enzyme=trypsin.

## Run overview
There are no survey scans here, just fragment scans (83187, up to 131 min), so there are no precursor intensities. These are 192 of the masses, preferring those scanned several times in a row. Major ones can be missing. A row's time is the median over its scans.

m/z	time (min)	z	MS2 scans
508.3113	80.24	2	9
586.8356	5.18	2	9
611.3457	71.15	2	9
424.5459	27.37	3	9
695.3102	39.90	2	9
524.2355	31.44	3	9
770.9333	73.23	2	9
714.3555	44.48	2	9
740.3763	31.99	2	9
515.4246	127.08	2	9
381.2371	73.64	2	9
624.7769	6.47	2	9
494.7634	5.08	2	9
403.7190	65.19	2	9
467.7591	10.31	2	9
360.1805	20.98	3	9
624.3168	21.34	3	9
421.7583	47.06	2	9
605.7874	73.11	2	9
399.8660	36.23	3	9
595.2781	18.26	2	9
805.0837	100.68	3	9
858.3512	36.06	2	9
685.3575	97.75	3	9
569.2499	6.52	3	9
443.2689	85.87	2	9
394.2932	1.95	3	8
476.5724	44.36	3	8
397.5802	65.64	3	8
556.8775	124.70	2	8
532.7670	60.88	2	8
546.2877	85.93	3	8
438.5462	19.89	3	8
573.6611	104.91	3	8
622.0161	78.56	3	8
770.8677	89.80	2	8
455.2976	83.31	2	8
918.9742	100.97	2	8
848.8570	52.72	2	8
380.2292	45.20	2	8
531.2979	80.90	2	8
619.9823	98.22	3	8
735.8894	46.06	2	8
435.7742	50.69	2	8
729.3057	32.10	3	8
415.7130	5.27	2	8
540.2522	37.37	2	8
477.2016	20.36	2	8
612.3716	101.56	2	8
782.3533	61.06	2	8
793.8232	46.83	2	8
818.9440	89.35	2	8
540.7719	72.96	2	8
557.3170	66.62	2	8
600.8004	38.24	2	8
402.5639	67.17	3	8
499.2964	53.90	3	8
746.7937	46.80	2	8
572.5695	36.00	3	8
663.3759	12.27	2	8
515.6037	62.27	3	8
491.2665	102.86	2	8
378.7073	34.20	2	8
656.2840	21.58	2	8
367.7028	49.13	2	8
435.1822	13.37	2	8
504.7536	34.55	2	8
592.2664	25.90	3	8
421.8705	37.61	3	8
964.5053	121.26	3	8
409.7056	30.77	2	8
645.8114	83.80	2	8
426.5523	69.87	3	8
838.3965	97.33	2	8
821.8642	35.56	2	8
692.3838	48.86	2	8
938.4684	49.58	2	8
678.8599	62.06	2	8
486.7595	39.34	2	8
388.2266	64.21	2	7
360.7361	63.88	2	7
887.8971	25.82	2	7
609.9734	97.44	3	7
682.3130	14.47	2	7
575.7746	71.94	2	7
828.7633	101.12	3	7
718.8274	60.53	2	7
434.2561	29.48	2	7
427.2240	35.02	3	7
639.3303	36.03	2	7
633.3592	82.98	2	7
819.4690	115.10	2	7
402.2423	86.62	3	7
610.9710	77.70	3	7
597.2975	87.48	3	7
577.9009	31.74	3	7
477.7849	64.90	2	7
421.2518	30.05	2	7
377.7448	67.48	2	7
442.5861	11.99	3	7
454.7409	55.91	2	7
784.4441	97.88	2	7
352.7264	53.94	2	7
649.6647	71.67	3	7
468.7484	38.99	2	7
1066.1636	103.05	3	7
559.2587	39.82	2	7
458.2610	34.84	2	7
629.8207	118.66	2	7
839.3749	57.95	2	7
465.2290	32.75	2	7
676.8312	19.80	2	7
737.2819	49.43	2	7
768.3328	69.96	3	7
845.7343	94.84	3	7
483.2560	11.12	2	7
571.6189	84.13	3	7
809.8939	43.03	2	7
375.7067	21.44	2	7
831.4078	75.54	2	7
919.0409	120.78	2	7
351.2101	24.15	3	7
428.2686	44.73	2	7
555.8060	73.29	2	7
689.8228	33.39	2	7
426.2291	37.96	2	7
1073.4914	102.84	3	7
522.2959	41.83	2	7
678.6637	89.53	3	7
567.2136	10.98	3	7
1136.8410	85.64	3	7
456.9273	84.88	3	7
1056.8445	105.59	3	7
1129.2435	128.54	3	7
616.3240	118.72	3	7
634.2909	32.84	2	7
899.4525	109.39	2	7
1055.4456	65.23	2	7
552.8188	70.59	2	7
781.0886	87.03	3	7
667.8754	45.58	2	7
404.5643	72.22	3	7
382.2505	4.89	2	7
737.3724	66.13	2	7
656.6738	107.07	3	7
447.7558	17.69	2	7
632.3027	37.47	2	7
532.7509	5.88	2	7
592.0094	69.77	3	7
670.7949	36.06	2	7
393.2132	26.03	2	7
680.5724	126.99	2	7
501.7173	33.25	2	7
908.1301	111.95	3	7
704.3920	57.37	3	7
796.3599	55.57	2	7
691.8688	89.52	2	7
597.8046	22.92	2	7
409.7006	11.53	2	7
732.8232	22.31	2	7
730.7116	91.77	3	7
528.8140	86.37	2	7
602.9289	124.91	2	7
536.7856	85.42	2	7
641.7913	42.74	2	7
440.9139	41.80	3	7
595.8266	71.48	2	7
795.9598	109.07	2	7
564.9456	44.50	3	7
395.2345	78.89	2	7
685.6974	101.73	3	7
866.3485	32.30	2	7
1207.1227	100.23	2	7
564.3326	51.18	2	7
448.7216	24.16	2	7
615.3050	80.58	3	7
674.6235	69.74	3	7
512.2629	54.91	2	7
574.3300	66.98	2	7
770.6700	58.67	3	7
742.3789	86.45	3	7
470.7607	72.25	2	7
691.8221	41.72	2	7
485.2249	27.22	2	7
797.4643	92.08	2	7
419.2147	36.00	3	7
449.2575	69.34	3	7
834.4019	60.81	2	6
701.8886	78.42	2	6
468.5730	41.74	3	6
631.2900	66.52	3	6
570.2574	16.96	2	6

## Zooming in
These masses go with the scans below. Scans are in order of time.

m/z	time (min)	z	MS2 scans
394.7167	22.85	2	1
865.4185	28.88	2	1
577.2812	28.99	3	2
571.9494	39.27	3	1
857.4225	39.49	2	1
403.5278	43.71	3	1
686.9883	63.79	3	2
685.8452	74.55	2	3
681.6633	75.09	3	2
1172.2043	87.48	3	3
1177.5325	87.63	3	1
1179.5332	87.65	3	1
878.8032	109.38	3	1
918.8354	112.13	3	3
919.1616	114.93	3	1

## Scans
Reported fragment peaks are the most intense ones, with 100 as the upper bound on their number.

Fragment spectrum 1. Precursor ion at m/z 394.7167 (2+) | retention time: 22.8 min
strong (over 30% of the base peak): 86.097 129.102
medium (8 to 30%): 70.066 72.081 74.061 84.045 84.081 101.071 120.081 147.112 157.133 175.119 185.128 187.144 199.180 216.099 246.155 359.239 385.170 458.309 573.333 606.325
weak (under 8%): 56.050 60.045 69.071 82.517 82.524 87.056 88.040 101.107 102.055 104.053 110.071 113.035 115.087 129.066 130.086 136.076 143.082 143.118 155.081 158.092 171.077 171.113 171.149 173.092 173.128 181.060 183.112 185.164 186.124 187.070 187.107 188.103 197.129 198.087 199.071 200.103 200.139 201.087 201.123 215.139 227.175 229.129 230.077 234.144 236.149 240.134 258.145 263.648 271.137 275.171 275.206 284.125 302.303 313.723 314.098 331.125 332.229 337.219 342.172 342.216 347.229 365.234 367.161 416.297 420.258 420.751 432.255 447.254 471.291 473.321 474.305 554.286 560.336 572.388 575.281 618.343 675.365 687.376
Explained peaks: 175.119: y1+ +R; 246.155: y2+ +A; 359.239: y3+ +L; 458.309: y4+ +V; 573.333: y5+ +D; 687.376: y6+ +N; 216.099: b2+ +TN; 331.125: b3+ +D; 158.092: y1-NH3+; 229.129: y2-NH3+; 342.216: y3-NH3+; 198.087: b2-H2O+; 199.071: b2-NH3+; 314.098: b3-NH3+; 74.061: a1+; 188.103: a2+; 157.133: LA-CO internal; 185.128: LA internal; 230.077: ND internal; 72.081: V immonium; 86.097: L/I immonium; 87.056: N immonium; 88.040: D immonium
Call: TNDVLAR
Conf.: 99%

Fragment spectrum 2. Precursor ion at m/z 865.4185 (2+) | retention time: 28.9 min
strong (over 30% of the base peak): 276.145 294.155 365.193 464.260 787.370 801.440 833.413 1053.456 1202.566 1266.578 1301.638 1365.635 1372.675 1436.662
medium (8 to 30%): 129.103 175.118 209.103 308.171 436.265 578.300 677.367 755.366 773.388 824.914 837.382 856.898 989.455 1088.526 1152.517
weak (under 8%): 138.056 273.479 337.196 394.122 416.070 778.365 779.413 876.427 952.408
Explained peaks: 175.118: y1+ +R; 837.382: y7+; 952.408: y8+ +D; 1053.456: y9+ +T; 1152.517: y10+ +V; 1266.578: y11+ +N; 1365.635: y12+ +V; 1436.662: y13+ +A; 787.370: y14++ +H; 294.155: b3+ +GVH; 365.193: b4+ +A; 464.260: b5+ +V; 578.300: b6+ +N; 677.367: b7+ +V; 778.365: b15++; 773.388: y7-CH4SO+; 989.455: y9-CH4SO+; 1088.526: y10-CH4SO+; 1202.566: y11-CH4SO+; 1301.638: y12-CH4SO+; 1372.675: y13-CH4SO+; 755.366: y14-CH4SO++; 276.145: b3-H2O+; 876.427: b9-NH3+; 129.103: a2+; 337.196: a4+; 436.265: a5+; 833.413: precursor-CH4SO++; 856.898: precursor-NH3++; 209.103: HA internal; 308.171: VHA internal
Call: GVHAVNVTDNQSSVM[+15.9949]R
Conf.: 99%

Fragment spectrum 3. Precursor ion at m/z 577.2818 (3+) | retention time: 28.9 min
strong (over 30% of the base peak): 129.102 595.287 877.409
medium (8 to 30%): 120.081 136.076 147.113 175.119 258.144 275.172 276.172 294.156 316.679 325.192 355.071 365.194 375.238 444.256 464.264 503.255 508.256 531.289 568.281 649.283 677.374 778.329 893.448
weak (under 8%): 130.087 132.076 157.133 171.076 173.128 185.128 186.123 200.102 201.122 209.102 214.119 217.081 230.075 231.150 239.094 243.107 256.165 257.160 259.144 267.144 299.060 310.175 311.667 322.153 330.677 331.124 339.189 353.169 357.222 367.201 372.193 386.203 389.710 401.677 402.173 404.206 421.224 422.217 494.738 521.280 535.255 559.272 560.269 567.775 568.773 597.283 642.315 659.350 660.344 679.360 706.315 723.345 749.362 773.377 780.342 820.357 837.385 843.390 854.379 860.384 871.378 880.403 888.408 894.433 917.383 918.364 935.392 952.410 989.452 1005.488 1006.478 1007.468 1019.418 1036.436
Same neutral mass as scan 2, in a different charge state and at about the same time. Recurring here: scan 2's b3+, b4+, b5+, b7+, y1+, y7+ and y8+.
Explained peaks: 175.119: y1+ +R; 322.153: y2+ +M[+15.9949]; 421.224: y3+ +V; 508.256: y4+ +S; 595.287: y5+ +S; 723.345: y6+ +Q; 837.385: y7+ +N; 952.410: y8+ +D; 294.156: b3+ +GVH; 365.194: b4+ +A; 464.264: b5+ +V; 677.374: b7+ +NV; 339.189: b7++; 389.710: b8++ +T; 893.448: b9+ +D; 568.281: b11++ +NQ; 357.222: y3-CH4SO+; 444.256: y4-CH4SO+; 531.289: y5-CH4SO+; 659.350: y6-CH4SO+; 706.315: y6-NH3+; 353.169: y6-H2O++; 820.357: y7-NH3+; 935.392: y8-NH3+; 1036.436: y9-NH3+; 660.344: b7-NH3+; 330.677: b7-NH3++; 559.272: b11-H2O++; 129.102: a2+; 173.128: VT-CO internal; 186.123: VN-CO internal; 201.122: VT internal; 209.102: HA internal; 214.119: VN internal; 217.081: TD internal; 230.075: DN internal; 243.107: NQ internal; 331.124: TDN internal; 422.217: HAVN internal
Call: GVHAVNVTDNQSSVM[+15.9949]R
Conf.: 99%

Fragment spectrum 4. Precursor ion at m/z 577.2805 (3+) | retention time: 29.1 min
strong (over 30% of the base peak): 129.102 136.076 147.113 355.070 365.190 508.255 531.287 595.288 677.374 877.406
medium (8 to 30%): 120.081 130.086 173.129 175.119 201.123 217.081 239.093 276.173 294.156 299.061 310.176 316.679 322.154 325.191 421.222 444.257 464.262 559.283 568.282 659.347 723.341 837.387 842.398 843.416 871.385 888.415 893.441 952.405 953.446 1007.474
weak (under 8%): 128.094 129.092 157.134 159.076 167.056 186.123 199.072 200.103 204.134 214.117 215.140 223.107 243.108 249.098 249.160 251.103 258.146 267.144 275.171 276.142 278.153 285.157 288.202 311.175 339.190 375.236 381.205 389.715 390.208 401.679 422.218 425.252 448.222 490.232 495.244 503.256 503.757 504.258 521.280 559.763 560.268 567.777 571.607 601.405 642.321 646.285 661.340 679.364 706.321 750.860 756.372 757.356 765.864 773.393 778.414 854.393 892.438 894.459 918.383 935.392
Same neutral mass as scan 2, at another charge and at about the same time. Shared peaks include that scan's b3+, b4+, b5+, b7+, y1+, y7+ and y8+.
Explained peaks: 175.119: y1+ +R; 322.154: y2+ +M[+15.9949]; 421.222: y3+ +V; 508.255: y4+ +S; 595.288: y5+ +S; 723.341: y6+ +Q; 837.387: y7+ +N; 952.405: y8+ +D; 294.156: b3+ +GVH; 365.190: b4+ +A; 464.262: b5+ +V; 677.374: b7+ +NV; 339.190: b7++; 778.414: b8+ +T; 389.715: b8++; 893.441: b9+ +D; 1007.474: b10+ +N; 504.258: b10++; 568.282: b11++ +Q; 444.257: y4-CH4SO+; 531.287: y5-CH4SO+; 659.347: y6-CH4SO+; 706.321: y6-NH3+; 773.393: y7-CH4SO+; 888.415: y8-CH4SO+; 935.392: y8-NH3+; 276.142: b3-H2O+; 381.205: b8-NH3++; 495.244: b10-H2O++; 559.283: b11-H2O++; 559.763: b11-NH3++; 129.102: a2+; 571.607: precursor-NH3+++; 173.129: VT-CO internal; 186.123: VN-CO internal; 199.072: TD-H2O internal; 201.123: VT internal; 214.117: VN internal; 217.081: TD internal; 243.108: NQ internal; 285.157: AVN internal; 560.268: b11-NH3++ isotope
Call: GVHAVNVTDNQSSVM[+15.9949]R
Conf.: 99%

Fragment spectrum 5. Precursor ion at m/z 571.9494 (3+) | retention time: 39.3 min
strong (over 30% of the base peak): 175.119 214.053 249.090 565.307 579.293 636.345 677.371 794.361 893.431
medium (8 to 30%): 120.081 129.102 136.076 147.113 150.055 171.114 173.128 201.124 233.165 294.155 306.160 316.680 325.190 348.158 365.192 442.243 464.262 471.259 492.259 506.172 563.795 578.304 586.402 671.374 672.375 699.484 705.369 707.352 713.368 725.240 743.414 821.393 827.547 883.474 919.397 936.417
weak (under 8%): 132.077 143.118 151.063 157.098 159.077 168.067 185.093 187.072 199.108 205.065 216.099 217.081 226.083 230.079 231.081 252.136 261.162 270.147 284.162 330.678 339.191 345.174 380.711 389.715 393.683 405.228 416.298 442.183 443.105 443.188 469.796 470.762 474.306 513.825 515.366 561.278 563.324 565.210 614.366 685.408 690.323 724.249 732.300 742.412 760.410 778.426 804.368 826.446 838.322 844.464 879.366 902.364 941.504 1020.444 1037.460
Relative to scan 4, this peptide measures about 15.99 Da lighter. Recurring here: scan 4's b3+, b4+, b5+, b7+, b7++, b8+, b8++ and y1+. Shifted by that mass: that scan's y2+ to 306.160, y3+ to 405.228, y4+ to 492.259, y5+ to 579.293, y6+ to 707.352.
Explained peaks: 175.119: y1+ +R; 306.160: y2+ +M; 405.228: y3+ +V; 492.259: y4+ +S; 579.293: y5+ +S; 707.352: y6+ +Q; 821.393: y7+ +N; 936.417: y8+ +D; 1037.460: y9+ +T; 157.098: b2+ +GV; 294.155: b3+ +H; 365.192: b4+ +A; 464.262: b5+ +V; 578.304: b6+ +N; 677.371: b7+ +V; 339.191: b7++; 778.426: b8+ +T; 389.715: b8++; 690.323: y6-NH3+; 345.174: y6-H2O++; 804.368: y7-NH3+; 919.397: y8-NH3+; 1020.444: y9-NH3+; 561.278: b6-NH3+; 330.678: b7-NH3++; 760.410: b8-H2O+; 380.711: b8-H2O++; 129.102: a2+
Call: GVHAVNVTDNQSSVMR
Conf.: 99%

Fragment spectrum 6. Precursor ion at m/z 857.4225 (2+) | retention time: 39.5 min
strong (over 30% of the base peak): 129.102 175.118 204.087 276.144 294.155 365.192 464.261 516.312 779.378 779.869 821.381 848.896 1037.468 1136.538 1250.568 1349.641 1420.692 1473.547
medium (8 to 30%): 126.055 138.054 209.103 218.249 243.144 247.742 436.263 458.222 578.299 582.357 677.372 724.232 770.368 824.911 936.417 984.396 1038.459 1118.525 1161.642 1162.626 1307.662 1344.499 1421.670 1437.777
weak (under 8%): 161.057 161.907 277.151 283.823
Same neutral mass as scan 5, in a different charge state and at about the same time. Recurring here: scan 5's b4+, b5+, b6+, b7+, y1+, y7+, y8+ and y9+.
Explained peaks: 175.118: y1+ +R; 821.381: y7+; 936.417: y8+ +D; 1037.468: y9+ +T; 1136.538: y10+ +V; 1250.568: y11+ +N; 1349.641: y12+ +V; 1420.692: y13+ +A; 779.378: y14++ +H; 294.155: b3+ +GVH; 365.192: b4+ +A; 464.261: b5+ +V; 578.299: b6+ +N; 677.372: b7+ +V; 770.368: b15++; 276.144: b3-H2O+; 1118.525: b11-NH3+; 129.102: a2+; 436.263: a5+; 848.896: precursor-NH3++; 209.103: HA internal
Call: GVHAVNVTDNQSSVMR
Conf.: 99%

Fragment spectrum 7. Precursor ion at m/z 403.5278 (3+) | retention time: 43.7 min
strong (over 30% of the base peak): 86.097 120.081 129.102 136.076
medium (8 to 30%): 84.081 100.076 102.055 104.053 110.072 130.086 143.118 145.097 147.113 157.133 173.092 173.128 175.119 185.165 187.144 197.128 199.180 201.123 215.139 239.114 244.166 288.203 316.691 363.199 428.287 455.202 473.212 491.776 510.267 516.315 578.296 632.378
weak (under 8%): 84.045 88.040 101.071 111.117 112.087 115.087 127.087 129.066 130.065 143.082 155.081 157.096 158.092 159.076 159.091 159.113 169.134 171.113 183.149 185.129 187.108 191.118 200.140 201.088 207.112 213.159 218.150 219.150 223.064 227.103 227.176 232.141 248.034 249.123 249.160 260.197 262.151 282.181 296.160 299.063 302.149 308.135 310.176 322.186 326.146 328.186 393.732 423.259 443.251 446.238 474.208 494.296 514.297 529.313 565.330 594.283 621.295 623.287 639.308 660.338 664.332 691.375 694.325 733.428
Explained peaks: 175.119: y1+ +R; 262.151: y2+ +S; 363.199: y3+ +T; 510.267: y4+ +F; 639.308: y5+ +E; 239.114: b2+ +TH; 326.146: b3+ +S; 473.212: b4+ +F; 158.092: y1-NH3+; 621.295: y5-H2O+; 308.135: b3-H2O+; 455.202: b4-H2O+; 84.045: E-H2O immonium; 102.055: E immonium; 110.072: H immonium; 112.087: R-NH3 immonium; 120.081: F immonium
Call: THSFPEFTSR
Conf.: 99%

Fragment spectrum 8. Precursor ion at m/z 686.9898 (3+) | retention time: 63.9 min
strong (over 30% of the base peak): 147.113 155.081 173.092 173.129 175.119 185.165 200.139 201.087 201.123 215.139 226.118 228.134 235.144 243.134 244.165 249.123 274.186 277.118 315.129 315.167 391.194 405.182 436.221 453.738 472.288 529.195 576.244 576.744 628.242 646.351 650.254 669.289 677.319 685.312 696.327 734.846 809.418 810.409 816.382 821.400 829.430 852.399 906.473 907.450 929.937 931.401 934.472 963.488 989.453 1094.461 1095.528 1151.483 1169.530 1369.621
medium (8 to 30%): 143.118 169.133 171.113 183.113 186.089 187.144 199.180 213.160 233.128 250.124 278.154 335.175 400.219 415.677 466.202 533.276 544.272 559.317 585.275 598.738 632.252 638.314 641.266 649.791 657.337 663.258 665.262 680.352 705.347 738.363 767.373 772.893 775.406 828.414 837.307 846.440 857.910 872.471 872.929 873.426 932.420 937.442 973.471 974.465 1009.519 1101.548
Explained peaks: 147.113: y1+ +K; 1009.519: y9+; 1169.530: y10+ +C[+57.0215]; 585.275: y10++; 649.791: y11++ +E; 1369.621: y12+ +A; 685.312: y12++; 734.846: y13++ +V; 816.382: y14++ +Y; 872.929: y15++ +L; 929.937: y16++ +N; 201.087: b2+ +AE; 315.129: b3+ +N; 277.118: y2-NH3+; 173.092: a2+; 391.194: NLY internal; 873.426: y15++ isotope
Call: AENLYVAEC[+57.0215]FANKGPTM[+15.9949]K
Conf.: 98%

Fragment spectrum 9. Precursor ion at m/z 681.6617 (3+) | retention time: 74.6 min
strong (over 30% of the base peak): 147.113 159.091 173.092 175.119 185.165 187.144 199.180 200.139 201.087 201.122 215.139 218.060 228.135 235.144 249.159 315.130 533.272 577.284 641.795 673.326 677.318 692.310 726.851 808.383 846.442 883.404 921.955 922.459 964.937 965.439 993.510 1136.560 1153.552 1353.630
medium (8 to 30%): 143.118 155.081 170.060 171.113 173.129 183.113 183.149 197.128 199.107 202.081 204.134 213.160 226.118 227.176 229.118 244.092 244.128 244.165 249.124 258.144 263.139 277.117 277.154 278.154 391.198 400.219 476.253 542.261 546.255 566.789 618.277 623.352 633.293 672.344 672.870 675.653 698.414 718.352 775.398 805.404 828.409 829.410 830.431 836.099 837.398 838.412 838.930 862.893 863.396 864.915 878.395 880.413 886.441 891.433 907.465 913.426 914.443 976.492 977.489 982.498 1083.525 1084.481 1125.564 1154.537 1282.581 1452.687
Against scan 8, this peptide measures about 15.98 Da lighter. Recurring here: that scan's b2+, b3+ and y1+. Shifted by that mass, divided by the ion's charge: scan 8's y10+ to 1153.552, y10++ to 577.284, y11++ to 641.795, y12+ to 1353.630, y12++ to 677.318.
Explained peaks: 147.113: y1+ +K; 278.154: y2+ +M; 476.253: y4+ +PT; 533.272: y5+ +G; 775.398: y7+ +NK; 846.442: y8+ +A; 993.510: y9+ +F; 1153.552: y10+ +C[+57.0215]; 577.284: y10++; 1282.581: y11+ +E; 641.795: y11++; 1353.630: y12+ +A; 677.318: y12++; 1452.687: y13+ +V; 726.851: y13++; 808.383: y14++ +Y; 864.915: y15++ +L; 921.955: y16++ +N; 201.087: b2+ +AE; 315.130: b3+ +N; 883.404: b16++; 829.410: y8-NH3+; 976.492: y9-NH3+; 633.293: y11-NH3++; 718.352: y13-NH3++; 913.426: y16-NH3++; 672.344: b6-H2O+; 673.326: b6-NH3+; 173.092: a2+; 675.653: precursor-H2O+++; 143.118: VA-CO internal; 155.081: GP internal; 171.113: VA internal; 199.107: PT internal; 200.139: NL-CO internal; 228.135: NL internal; 235.144: YV-CO internal; 244.092: EN internal; 249.159: LY-CO internal; 263.139: YV internal; 277.154: LY internal; 391.198: NLY internal; 922.459: y16++ isotope; 977.489: y9-NH3+ isotope
Call: AENLYVAEC[+57.0215]FANKGPTMK
Conf.: 99%

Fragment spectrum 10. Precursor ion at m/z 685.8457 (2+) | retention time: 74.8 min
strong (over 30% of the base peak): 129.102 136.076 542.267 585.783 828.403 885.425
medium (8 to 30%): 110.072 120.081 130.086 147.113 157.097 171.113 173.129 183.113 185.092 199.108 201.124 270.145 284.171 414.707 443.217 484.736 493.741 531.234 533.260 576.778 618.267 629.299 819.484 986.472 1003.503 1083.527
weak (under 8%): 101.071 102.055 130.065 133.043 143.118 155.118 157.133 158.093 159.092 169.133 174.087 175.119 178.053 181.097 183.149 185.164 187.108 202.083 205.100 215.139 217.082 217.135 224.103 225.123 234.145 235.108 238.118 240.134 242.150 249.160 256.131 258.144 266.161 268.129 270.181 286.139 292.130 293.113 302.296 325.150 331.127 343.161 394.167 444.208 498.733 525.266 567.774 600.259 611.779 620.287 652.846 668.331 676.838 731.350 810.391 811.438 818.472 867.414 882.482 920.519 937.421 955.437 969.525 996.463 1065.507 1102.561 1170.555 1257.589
Explained peaks: 147.113: y1+ +K; 284.171: y2+ +H; 531.234: y4+ +SC[+57.0215]; 618.267: y5+ +S; 731.350: y6+ +L; 828.403: y7+ +P; 414.707: y7++; 885.425: y8+ +G; 443.217: y8++; 986.472: y9+ +T; 493.741: y9++; 1083.527: y10+ +P; 542.267: y10++; 1170.555: y11+ +S; 585.783: y11++; 1257.589: y12+ +S; 629.299: y12++; 201.124: b2+ +LS; 129.102: y1-H2O+; 130.086: y1-NH3+; 266.161: y2-H2O+; 600.259: y5-H2O+; 810.391: y7-H2O+; 867.414: y8-H2O+; 484.736: y9-H2O++; 1065.507: y10-H2O+; 533.260: y10-H2O++; 576.778: y11-H2O++; 620.287: y12-H2O++; 183.113: b2-H2O+; 270.145: b3-H2O+; 525.266: b6-H2O+; 173.129: a2+; 676.838: precursor-H2O++; 157.097: SP-CO internal; 171.113: PT-CO internal; 181.097: PT-H2O internal; 185.092: SP internal; 199.108: PT internal; 238.118: PTG-H2O internal; 256.131: PTG internal; 268.129: SPT-H2O internal; 286.139: SPT internal; 343.161: SPTG internal; 110.072: H immonium; 133.043: C(cam) immonium
Call: LSSPTGPLSSC[+57.0215]HK
Conf.: 90%

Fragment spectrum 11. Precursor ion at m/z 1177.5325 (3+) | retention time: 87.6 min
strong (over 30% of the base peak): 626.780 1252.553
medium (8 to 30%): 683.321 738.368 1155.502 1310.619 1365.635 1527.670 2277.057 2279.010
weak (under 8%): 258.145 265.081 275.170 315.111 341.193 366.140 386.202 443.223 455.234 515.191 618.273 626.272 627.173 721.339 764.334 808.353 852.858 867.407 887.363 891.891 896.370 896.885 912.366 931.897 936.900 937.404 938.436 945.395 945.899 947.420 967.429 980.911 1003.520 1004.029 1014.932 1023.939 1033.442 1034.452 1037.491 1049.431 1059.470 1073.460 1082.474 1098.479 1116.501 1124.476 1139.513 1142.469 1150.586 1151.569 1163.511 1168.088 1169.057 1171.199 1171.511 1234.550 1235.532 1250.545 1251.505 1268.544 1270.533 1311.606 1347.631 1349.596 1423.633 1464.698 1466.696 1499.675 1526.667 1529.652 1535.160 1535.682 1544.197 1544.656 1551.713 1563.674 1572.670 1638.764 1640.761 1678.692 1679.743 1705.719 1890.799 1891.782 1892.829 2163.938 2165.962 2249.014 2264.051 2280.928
Explained peaks: -
Call: unidentified

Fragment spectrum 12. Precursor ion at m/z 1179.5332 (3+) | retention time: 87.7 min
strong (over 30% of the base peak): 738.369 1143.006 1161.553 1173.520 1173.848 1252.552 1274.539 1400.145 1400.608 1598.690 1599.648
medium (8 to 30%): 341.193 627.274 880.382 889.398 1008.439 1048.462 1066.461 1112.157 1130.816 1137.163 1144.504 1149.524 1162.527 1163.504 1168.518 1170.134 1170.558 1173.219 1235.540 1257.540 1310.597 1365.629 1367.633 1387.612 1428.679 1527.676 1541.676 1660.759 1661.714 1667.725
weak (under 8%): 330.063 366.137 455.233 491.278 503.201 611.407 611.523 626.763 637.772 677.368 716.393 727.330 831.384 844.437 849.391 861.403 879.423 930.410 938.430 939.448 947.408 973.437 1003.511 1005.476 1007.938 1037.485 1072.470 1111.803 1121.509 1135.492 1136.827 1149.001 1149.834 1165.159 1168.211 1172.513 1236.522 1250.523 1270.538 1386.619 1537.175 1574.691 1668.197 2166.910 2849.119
Explained peaks: 341.193: y3+ +HGK; 455.233: y4+ +N; 738.369: y6+ +PW; 889.398: y7+ +E[+21.9819]; 1274.539: y11+; 637.772: y11++; 1387.612: y12+ +L; 1660.759: y15+ +SSV; 1005.476: y18++ +YSV; 1250.523: y22++; 1037.485: b10+; 1310.597: b12+ +LC[+57.0215]; 1367.633: b13+ +G; 1527.676: b14+ +C[+57.0215]; 1541.676: b28++; 1598.690: b29++ +N; 880.382: b16-H2O++; 930.410: b17-NH3++; 973.437: b18-H2O++; 1066.461: b20-H2O++; 1173.520: precursor-H2O+++; 1173.848: precursor-NH3+++
Call: SAVQGPPERDLC[+57.0215]GC[+57.0215]YSVSSVLPGC[+57.0215]AEPWNHGK with a sodium ion in place of a proton (+21.982 Da); the site is not settled
Conf.: 40%

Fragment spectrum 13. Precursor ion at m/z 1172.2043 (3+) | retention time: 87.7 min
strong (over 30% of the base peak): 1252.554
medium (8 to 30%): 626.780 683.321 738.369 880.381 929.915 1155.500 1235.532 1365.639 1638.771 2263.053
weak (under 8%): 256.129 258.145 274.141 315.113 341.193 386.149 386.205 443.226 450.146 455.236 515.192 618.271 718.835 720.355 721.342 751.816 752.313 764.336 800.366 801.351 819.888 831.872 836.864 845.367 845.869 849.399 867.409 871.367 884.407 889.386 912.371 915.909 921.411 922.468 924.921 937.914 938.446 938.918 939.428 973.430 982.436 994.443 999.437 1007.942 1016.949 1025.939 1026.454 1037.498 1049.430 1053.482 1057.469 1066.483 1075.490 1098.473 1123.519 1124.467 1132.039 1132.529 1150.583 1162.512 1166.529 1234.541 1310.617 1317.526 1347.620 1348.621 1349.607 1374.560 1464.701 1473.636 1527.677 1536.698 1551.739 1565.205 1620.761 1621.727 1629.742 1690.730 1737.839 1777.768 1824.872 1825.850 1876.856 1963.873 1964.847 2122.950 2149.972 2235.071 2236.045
Explained peaks: 341.193: y3+ +HGK; 455.236: y4+ +N; 738.369: y6+ +PW; 867.409: y7+ +E; 938.446: y8+ +A; 1098.473: y9+ +C[+57.0215]; 1155.500: y10+ +G; 1252.554: y11+ +P; 626.780: y11++; 1365.639: y12+ +L; 683.321: y12++; 1464.701: y13+ +V; 1551.739: y14+ +S; 1638.771: y15+ +S; 819.888: y15++; 1737.839: y16+ +V; 1824.872: y17+ +S; 1536.698: y27++; 1565.205: y28++ +G; 258.145: b3+ +SAV; 386.205: b4+ +Q; 443.226: b5+ +G; 922.468: b9+; 1037.498: b10+ +D; 1150.583: b11+ +L; 1310.617: b12+ +C[+57.0215]; 1527.677: b14+ +GC[+57.0215]; 764.336: b14++; 1690.730: b15+ +Y; 845.869: b15++; 1777.768: b16+ +S; 889.386: b16++; 938.918: b17++ +V; 1963.873: b18+ +S; 982.436: b18++; 2149.972: b20+ +SV; 1075.490: b20++; 2263.053: b21+ +L; 1132.039: b21++; 721.342: y6-NH3+; 849.399: y7-H2O+; 1234.541: y11-H2O+; 1235.532: y11-NH3+; 618.271: y11-NH3++; 1347.620: y12-H2O+; 1348.621: y12-NH3+; 1620.761: y15-H2O+; 1621.727: y15-NH3+; 836.864: b15-H2O++; 880.381: b16-H2O++; 929.915: b17-H2O++; 973.430: b18-H2O++; 1016.949: b19-H2O++; 1066.483: b20-H2O++; 1123.519: b21-NH3++; 1166.529: precursor-NH3+++; 256.129: SVS-H2O internal; 274.141: SVS internal; 315.113: PGC[+57.0215] internal; 386.149: PGC[+57.0215]A internal; 515.192: PGC[+57.0215]AE internal; 939.428: b17++ isotope
Call: SAVQGPPERDLC[+57.0215]GC[+57.0215]YSVSSVLPGC[+57.0215]AEPWNHGK
Conf.: 99%

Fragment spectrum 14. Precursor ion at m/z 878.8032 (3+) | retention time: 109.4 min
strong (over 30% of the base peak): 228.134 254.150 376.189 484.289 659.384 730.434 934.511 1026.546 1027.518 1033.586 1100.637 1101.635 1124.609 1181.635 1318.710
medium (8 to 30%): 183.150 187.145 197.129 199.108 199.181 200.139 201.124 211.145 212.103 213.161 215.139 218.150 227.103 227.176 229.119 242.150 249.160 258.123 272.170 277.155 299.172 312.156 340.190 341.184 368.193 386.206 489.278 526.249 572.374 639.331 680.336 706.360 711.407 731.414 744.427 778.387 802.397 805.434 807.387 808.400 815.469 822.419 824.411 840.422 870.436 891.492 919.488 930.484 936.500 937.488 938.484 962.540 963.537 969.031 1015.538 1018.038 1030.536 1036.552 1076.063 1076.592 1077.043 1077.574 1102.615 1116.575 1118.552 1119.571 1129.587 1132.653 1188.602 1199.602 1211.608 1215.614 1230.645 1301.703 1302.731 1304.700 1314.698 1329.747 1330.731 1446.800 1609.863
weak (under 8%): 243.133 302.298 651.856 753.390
Explained peaks: 376.189: y4+; 489.278: y5+ +L; 659.384: y7+ +GL; 730.434: y8+ +A; 934.511: y10+ +GF; 1033.586: y11+ +V; 1132.653: y12+ +V; 1318.710: y14+ +GE; 1446.800: y15+ +K; 1609.863: y16+ +Y; 805.434: y16++; 919.488: y18++ +DI; 969.031: y19++ +V; 1026.546: y20++ +D; 1076.063: y21++ +V; 1124.609: y22++ +P; 1181.635: y23++ +N; 386.206: b4+; 1129.587: b22++; 1301.703: y14-NH3+; 1018.038: y20-NH3++; 254.150: b3-H2O+; 368.193: b4-H2O+; 680.336: b7-NH3+; 870.436: b17-NH3++; 242.150: AGL internal; 312.156: PVD internal; 526.249: PVDVD internal; 639.331: PVDVDI internal
Call: GTINPVDVDIYKGEVVGFAGLLGSGR via the M+1 peak
Conf.: 99%

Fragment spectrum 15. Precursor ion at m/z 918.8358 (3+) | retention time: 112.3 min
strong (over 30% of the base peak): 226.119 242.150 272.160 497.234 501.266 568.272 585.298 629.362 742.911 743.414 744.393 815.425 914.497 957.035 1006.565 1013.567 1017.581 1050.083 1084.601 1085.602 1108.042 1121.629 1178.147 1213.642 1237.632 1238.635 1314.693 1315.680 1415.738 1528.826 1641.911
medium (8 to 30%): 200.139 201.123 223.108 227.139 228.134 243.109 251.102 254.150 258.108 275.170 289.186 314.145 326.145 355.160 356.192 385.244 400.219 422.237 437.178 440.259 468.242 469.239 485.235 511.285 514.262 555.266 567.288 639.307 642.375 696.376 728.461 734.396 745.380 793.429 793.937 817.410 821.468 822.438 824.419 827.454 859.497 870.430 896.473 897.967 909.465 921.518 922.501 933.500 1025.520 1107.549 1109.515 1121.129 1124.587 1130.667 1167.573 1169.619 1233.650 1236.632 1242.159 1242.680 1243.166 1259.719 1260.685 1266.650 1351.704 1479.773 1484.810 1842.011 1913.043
Explained peaks: 275.170: y2+ +QK; 501.266: y4+ +PE; 629.362: y5+ +K; 744.393: y6+ +D; 815.425: y7+ +A; 914.497: y8+ +V; 1013.567: y9+ +V; 1084.601: y10+ +A; 1213.642: y11+ +E; 1314.693: y12+ +T; 1415.738: y13+ +T; 1528.826: y14+ +L; 1641.911: y15+ +I; 821.468: y15++; 1842.011: y17+ +SL; 921.518: y17++; 1913.043: y18+ +A; 957.035: y18++; 1006.565: y19++ +V; 1050.083: y20++ +S; 1085.602: y21++ +A; 1121.129: y22++ +A; 1178.147: y23++ +N; 1242.159: y24++ +Q; 272.160: b3+ +SAL; 400.219: b4+ +Q; 514.262: b5+ +N; 585.298: b6+ +A; 896.473: y8-H2O+; 1169.619: y23-NH3++; 1233.650: y24-NH3++; 254.150: b3-H2O+; 497.234: b5-NH3+; 567.288: b6-H2O+; 568.272: b6-NH3+; 639.307: b7-NH3+; 824.419: b9-H2O+; 201.123: SL internal; 242.150: LQ internal; 243.109: QN internal; 258.108: EQ internal; 314.145: QNA internal; 355.160: PEQ internal; 356.192: LQN internal; 385.244: ASLI internal; 1121.629: y22++ isotope
Call: SALQNAASVASLILTTEAVVADKPEQK
Conf.: 99%

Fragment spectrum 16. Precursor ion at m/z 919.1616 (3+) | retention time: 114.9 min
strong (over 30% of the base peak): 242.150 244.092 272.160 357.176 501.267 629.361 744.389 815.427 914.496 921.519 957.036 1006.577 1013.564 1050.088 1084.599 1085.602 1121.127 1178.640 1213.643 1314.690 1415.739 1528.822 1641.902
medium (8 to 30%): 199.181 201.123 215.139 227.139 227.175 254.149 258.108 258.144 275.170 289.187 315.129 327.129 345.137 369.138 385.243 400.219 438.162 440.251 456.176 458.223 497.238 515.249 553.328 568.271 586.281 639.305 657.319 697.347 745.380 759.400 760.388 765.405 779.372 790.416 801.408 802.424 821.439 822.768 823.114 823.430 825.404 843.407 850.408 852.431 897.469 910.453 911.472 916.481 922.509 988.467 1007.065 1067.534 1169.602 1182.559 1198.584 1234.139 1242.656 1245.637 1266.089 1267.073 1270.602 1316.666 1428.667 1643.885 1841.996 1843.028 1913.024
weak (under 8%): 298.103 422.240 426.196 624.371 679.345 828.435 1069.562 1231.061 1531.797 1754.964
Relative to scan 15, the neutral mass is about 0.98 Da heavier. Shared peaks include scan 15's y14+, y15+, y17++, y18++, y19++, y20++, y21++ and y22++. Shifted by that mass, divided by the ion's charge: that scan's b5+ to 515.249, b6+ to 586.281, y23++ to 1178.640, y24++ to 1242.656.
Explained peaks: 275.170: y2+ +QK; 501.267: y4+ +PE; 629.361: y5+ +K; 744.389: y6+ +D; 815.427: y7+ +A; 914.496: y8+ +V; 1013.564: y9+ +V; 1084.599: y10+ +A; 1213.643: y11+ +E; 1314.690: y12+ +T; 1415.739: y13+ +T; 1528.822: y14+ +L; 1641.902: y15+ +I; 1754.964: y16+ +L; 921.519: y17++ +S; 957.036: y18++ +A; 1006.577: y19++ +V; 1050.088: y20++ +S; 1085.602: y21++ +A; 1121.127: y22++ +A; 1178.640: y23++ +N[+0.9840]; 1242.656: y24++ +Q; 272.160: b3+ +SAL; 400.219: b4+ +Q; 515.249: b5+ +N[+0.9840]; 586.281: b6+ +A; 657.319: b7+ +A; 843.407: b9+ +SV; 1841.996: b19+; 258.144: y2-NH3+; 897.469: y8-NH3+; 1234.139: y24-NH3++; 254.149: b3-H2O+; 497.238: b5-H2O+; 568.271: b6-H2O+; 639.305: b7-H2O+; 825.404: b9-H2O+; 199.181: LI-CO internal; 201.123: SL internal; 215.139: LT internal; 227.175: LI internal; 242.150: LQ internal; 244.092: QN[+0.9840] internal; 258.108: EQ internal; 315.129: QN[+0.9840]A internal; 357.176: LQN[+0.9840] internal; 385.243: ASLI internal
Call: SALQN[+0.9840]AASVASLILTTEAVVADKPEQK
Conf.: 98%

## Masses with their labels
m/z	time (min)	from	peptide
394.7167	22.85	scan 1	TNDVLAR
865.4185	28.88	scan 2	GVHAVNVTDNQSSVM[+15.9949]R
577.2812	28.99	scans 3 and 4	GVHAVNVTDNQSSVM[+15.9949]R
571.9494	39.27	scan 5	GVHAVNVTDNQSSVMR
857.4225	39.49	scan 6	GVHAVNVTDNQSSVMR
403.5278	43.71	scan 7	THSFPEFTSR
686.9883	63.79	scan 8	AENLYVAEC[+57.0215]FANKGPTM[+15.9949]K
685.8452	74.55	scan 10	LSSPTGPLSSC[+57.0215]HK
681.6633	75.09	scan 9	AENLYVAEC[+57.0215]FANKGPTMK
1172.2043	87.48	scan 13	SAVQGPPERDLC[+57.0215]GC[+57.0215]YSVSSVLPGC[+57.0215]AEPWNHGK
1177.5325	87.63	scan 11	unassigned
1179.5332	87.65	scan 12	SAVQGPPERDLC[+57.0215]GC[+57.0215]YSVSSVLPGC[+57.0215]AEPWNHGK and a sodium ion in place of a proton (+21.982 Da), position not fixed by the fragments (only a guess)
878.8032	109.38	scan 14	GTINPVDVDIYKGEVVGFAGLLGSGR via the M+1 peak
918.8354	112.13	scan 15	SALQNAASVASLILTTEAVVADKPEQK
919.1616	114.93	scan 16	SALQN[+0.9840]AASVASLILTTEAVVADKPEQK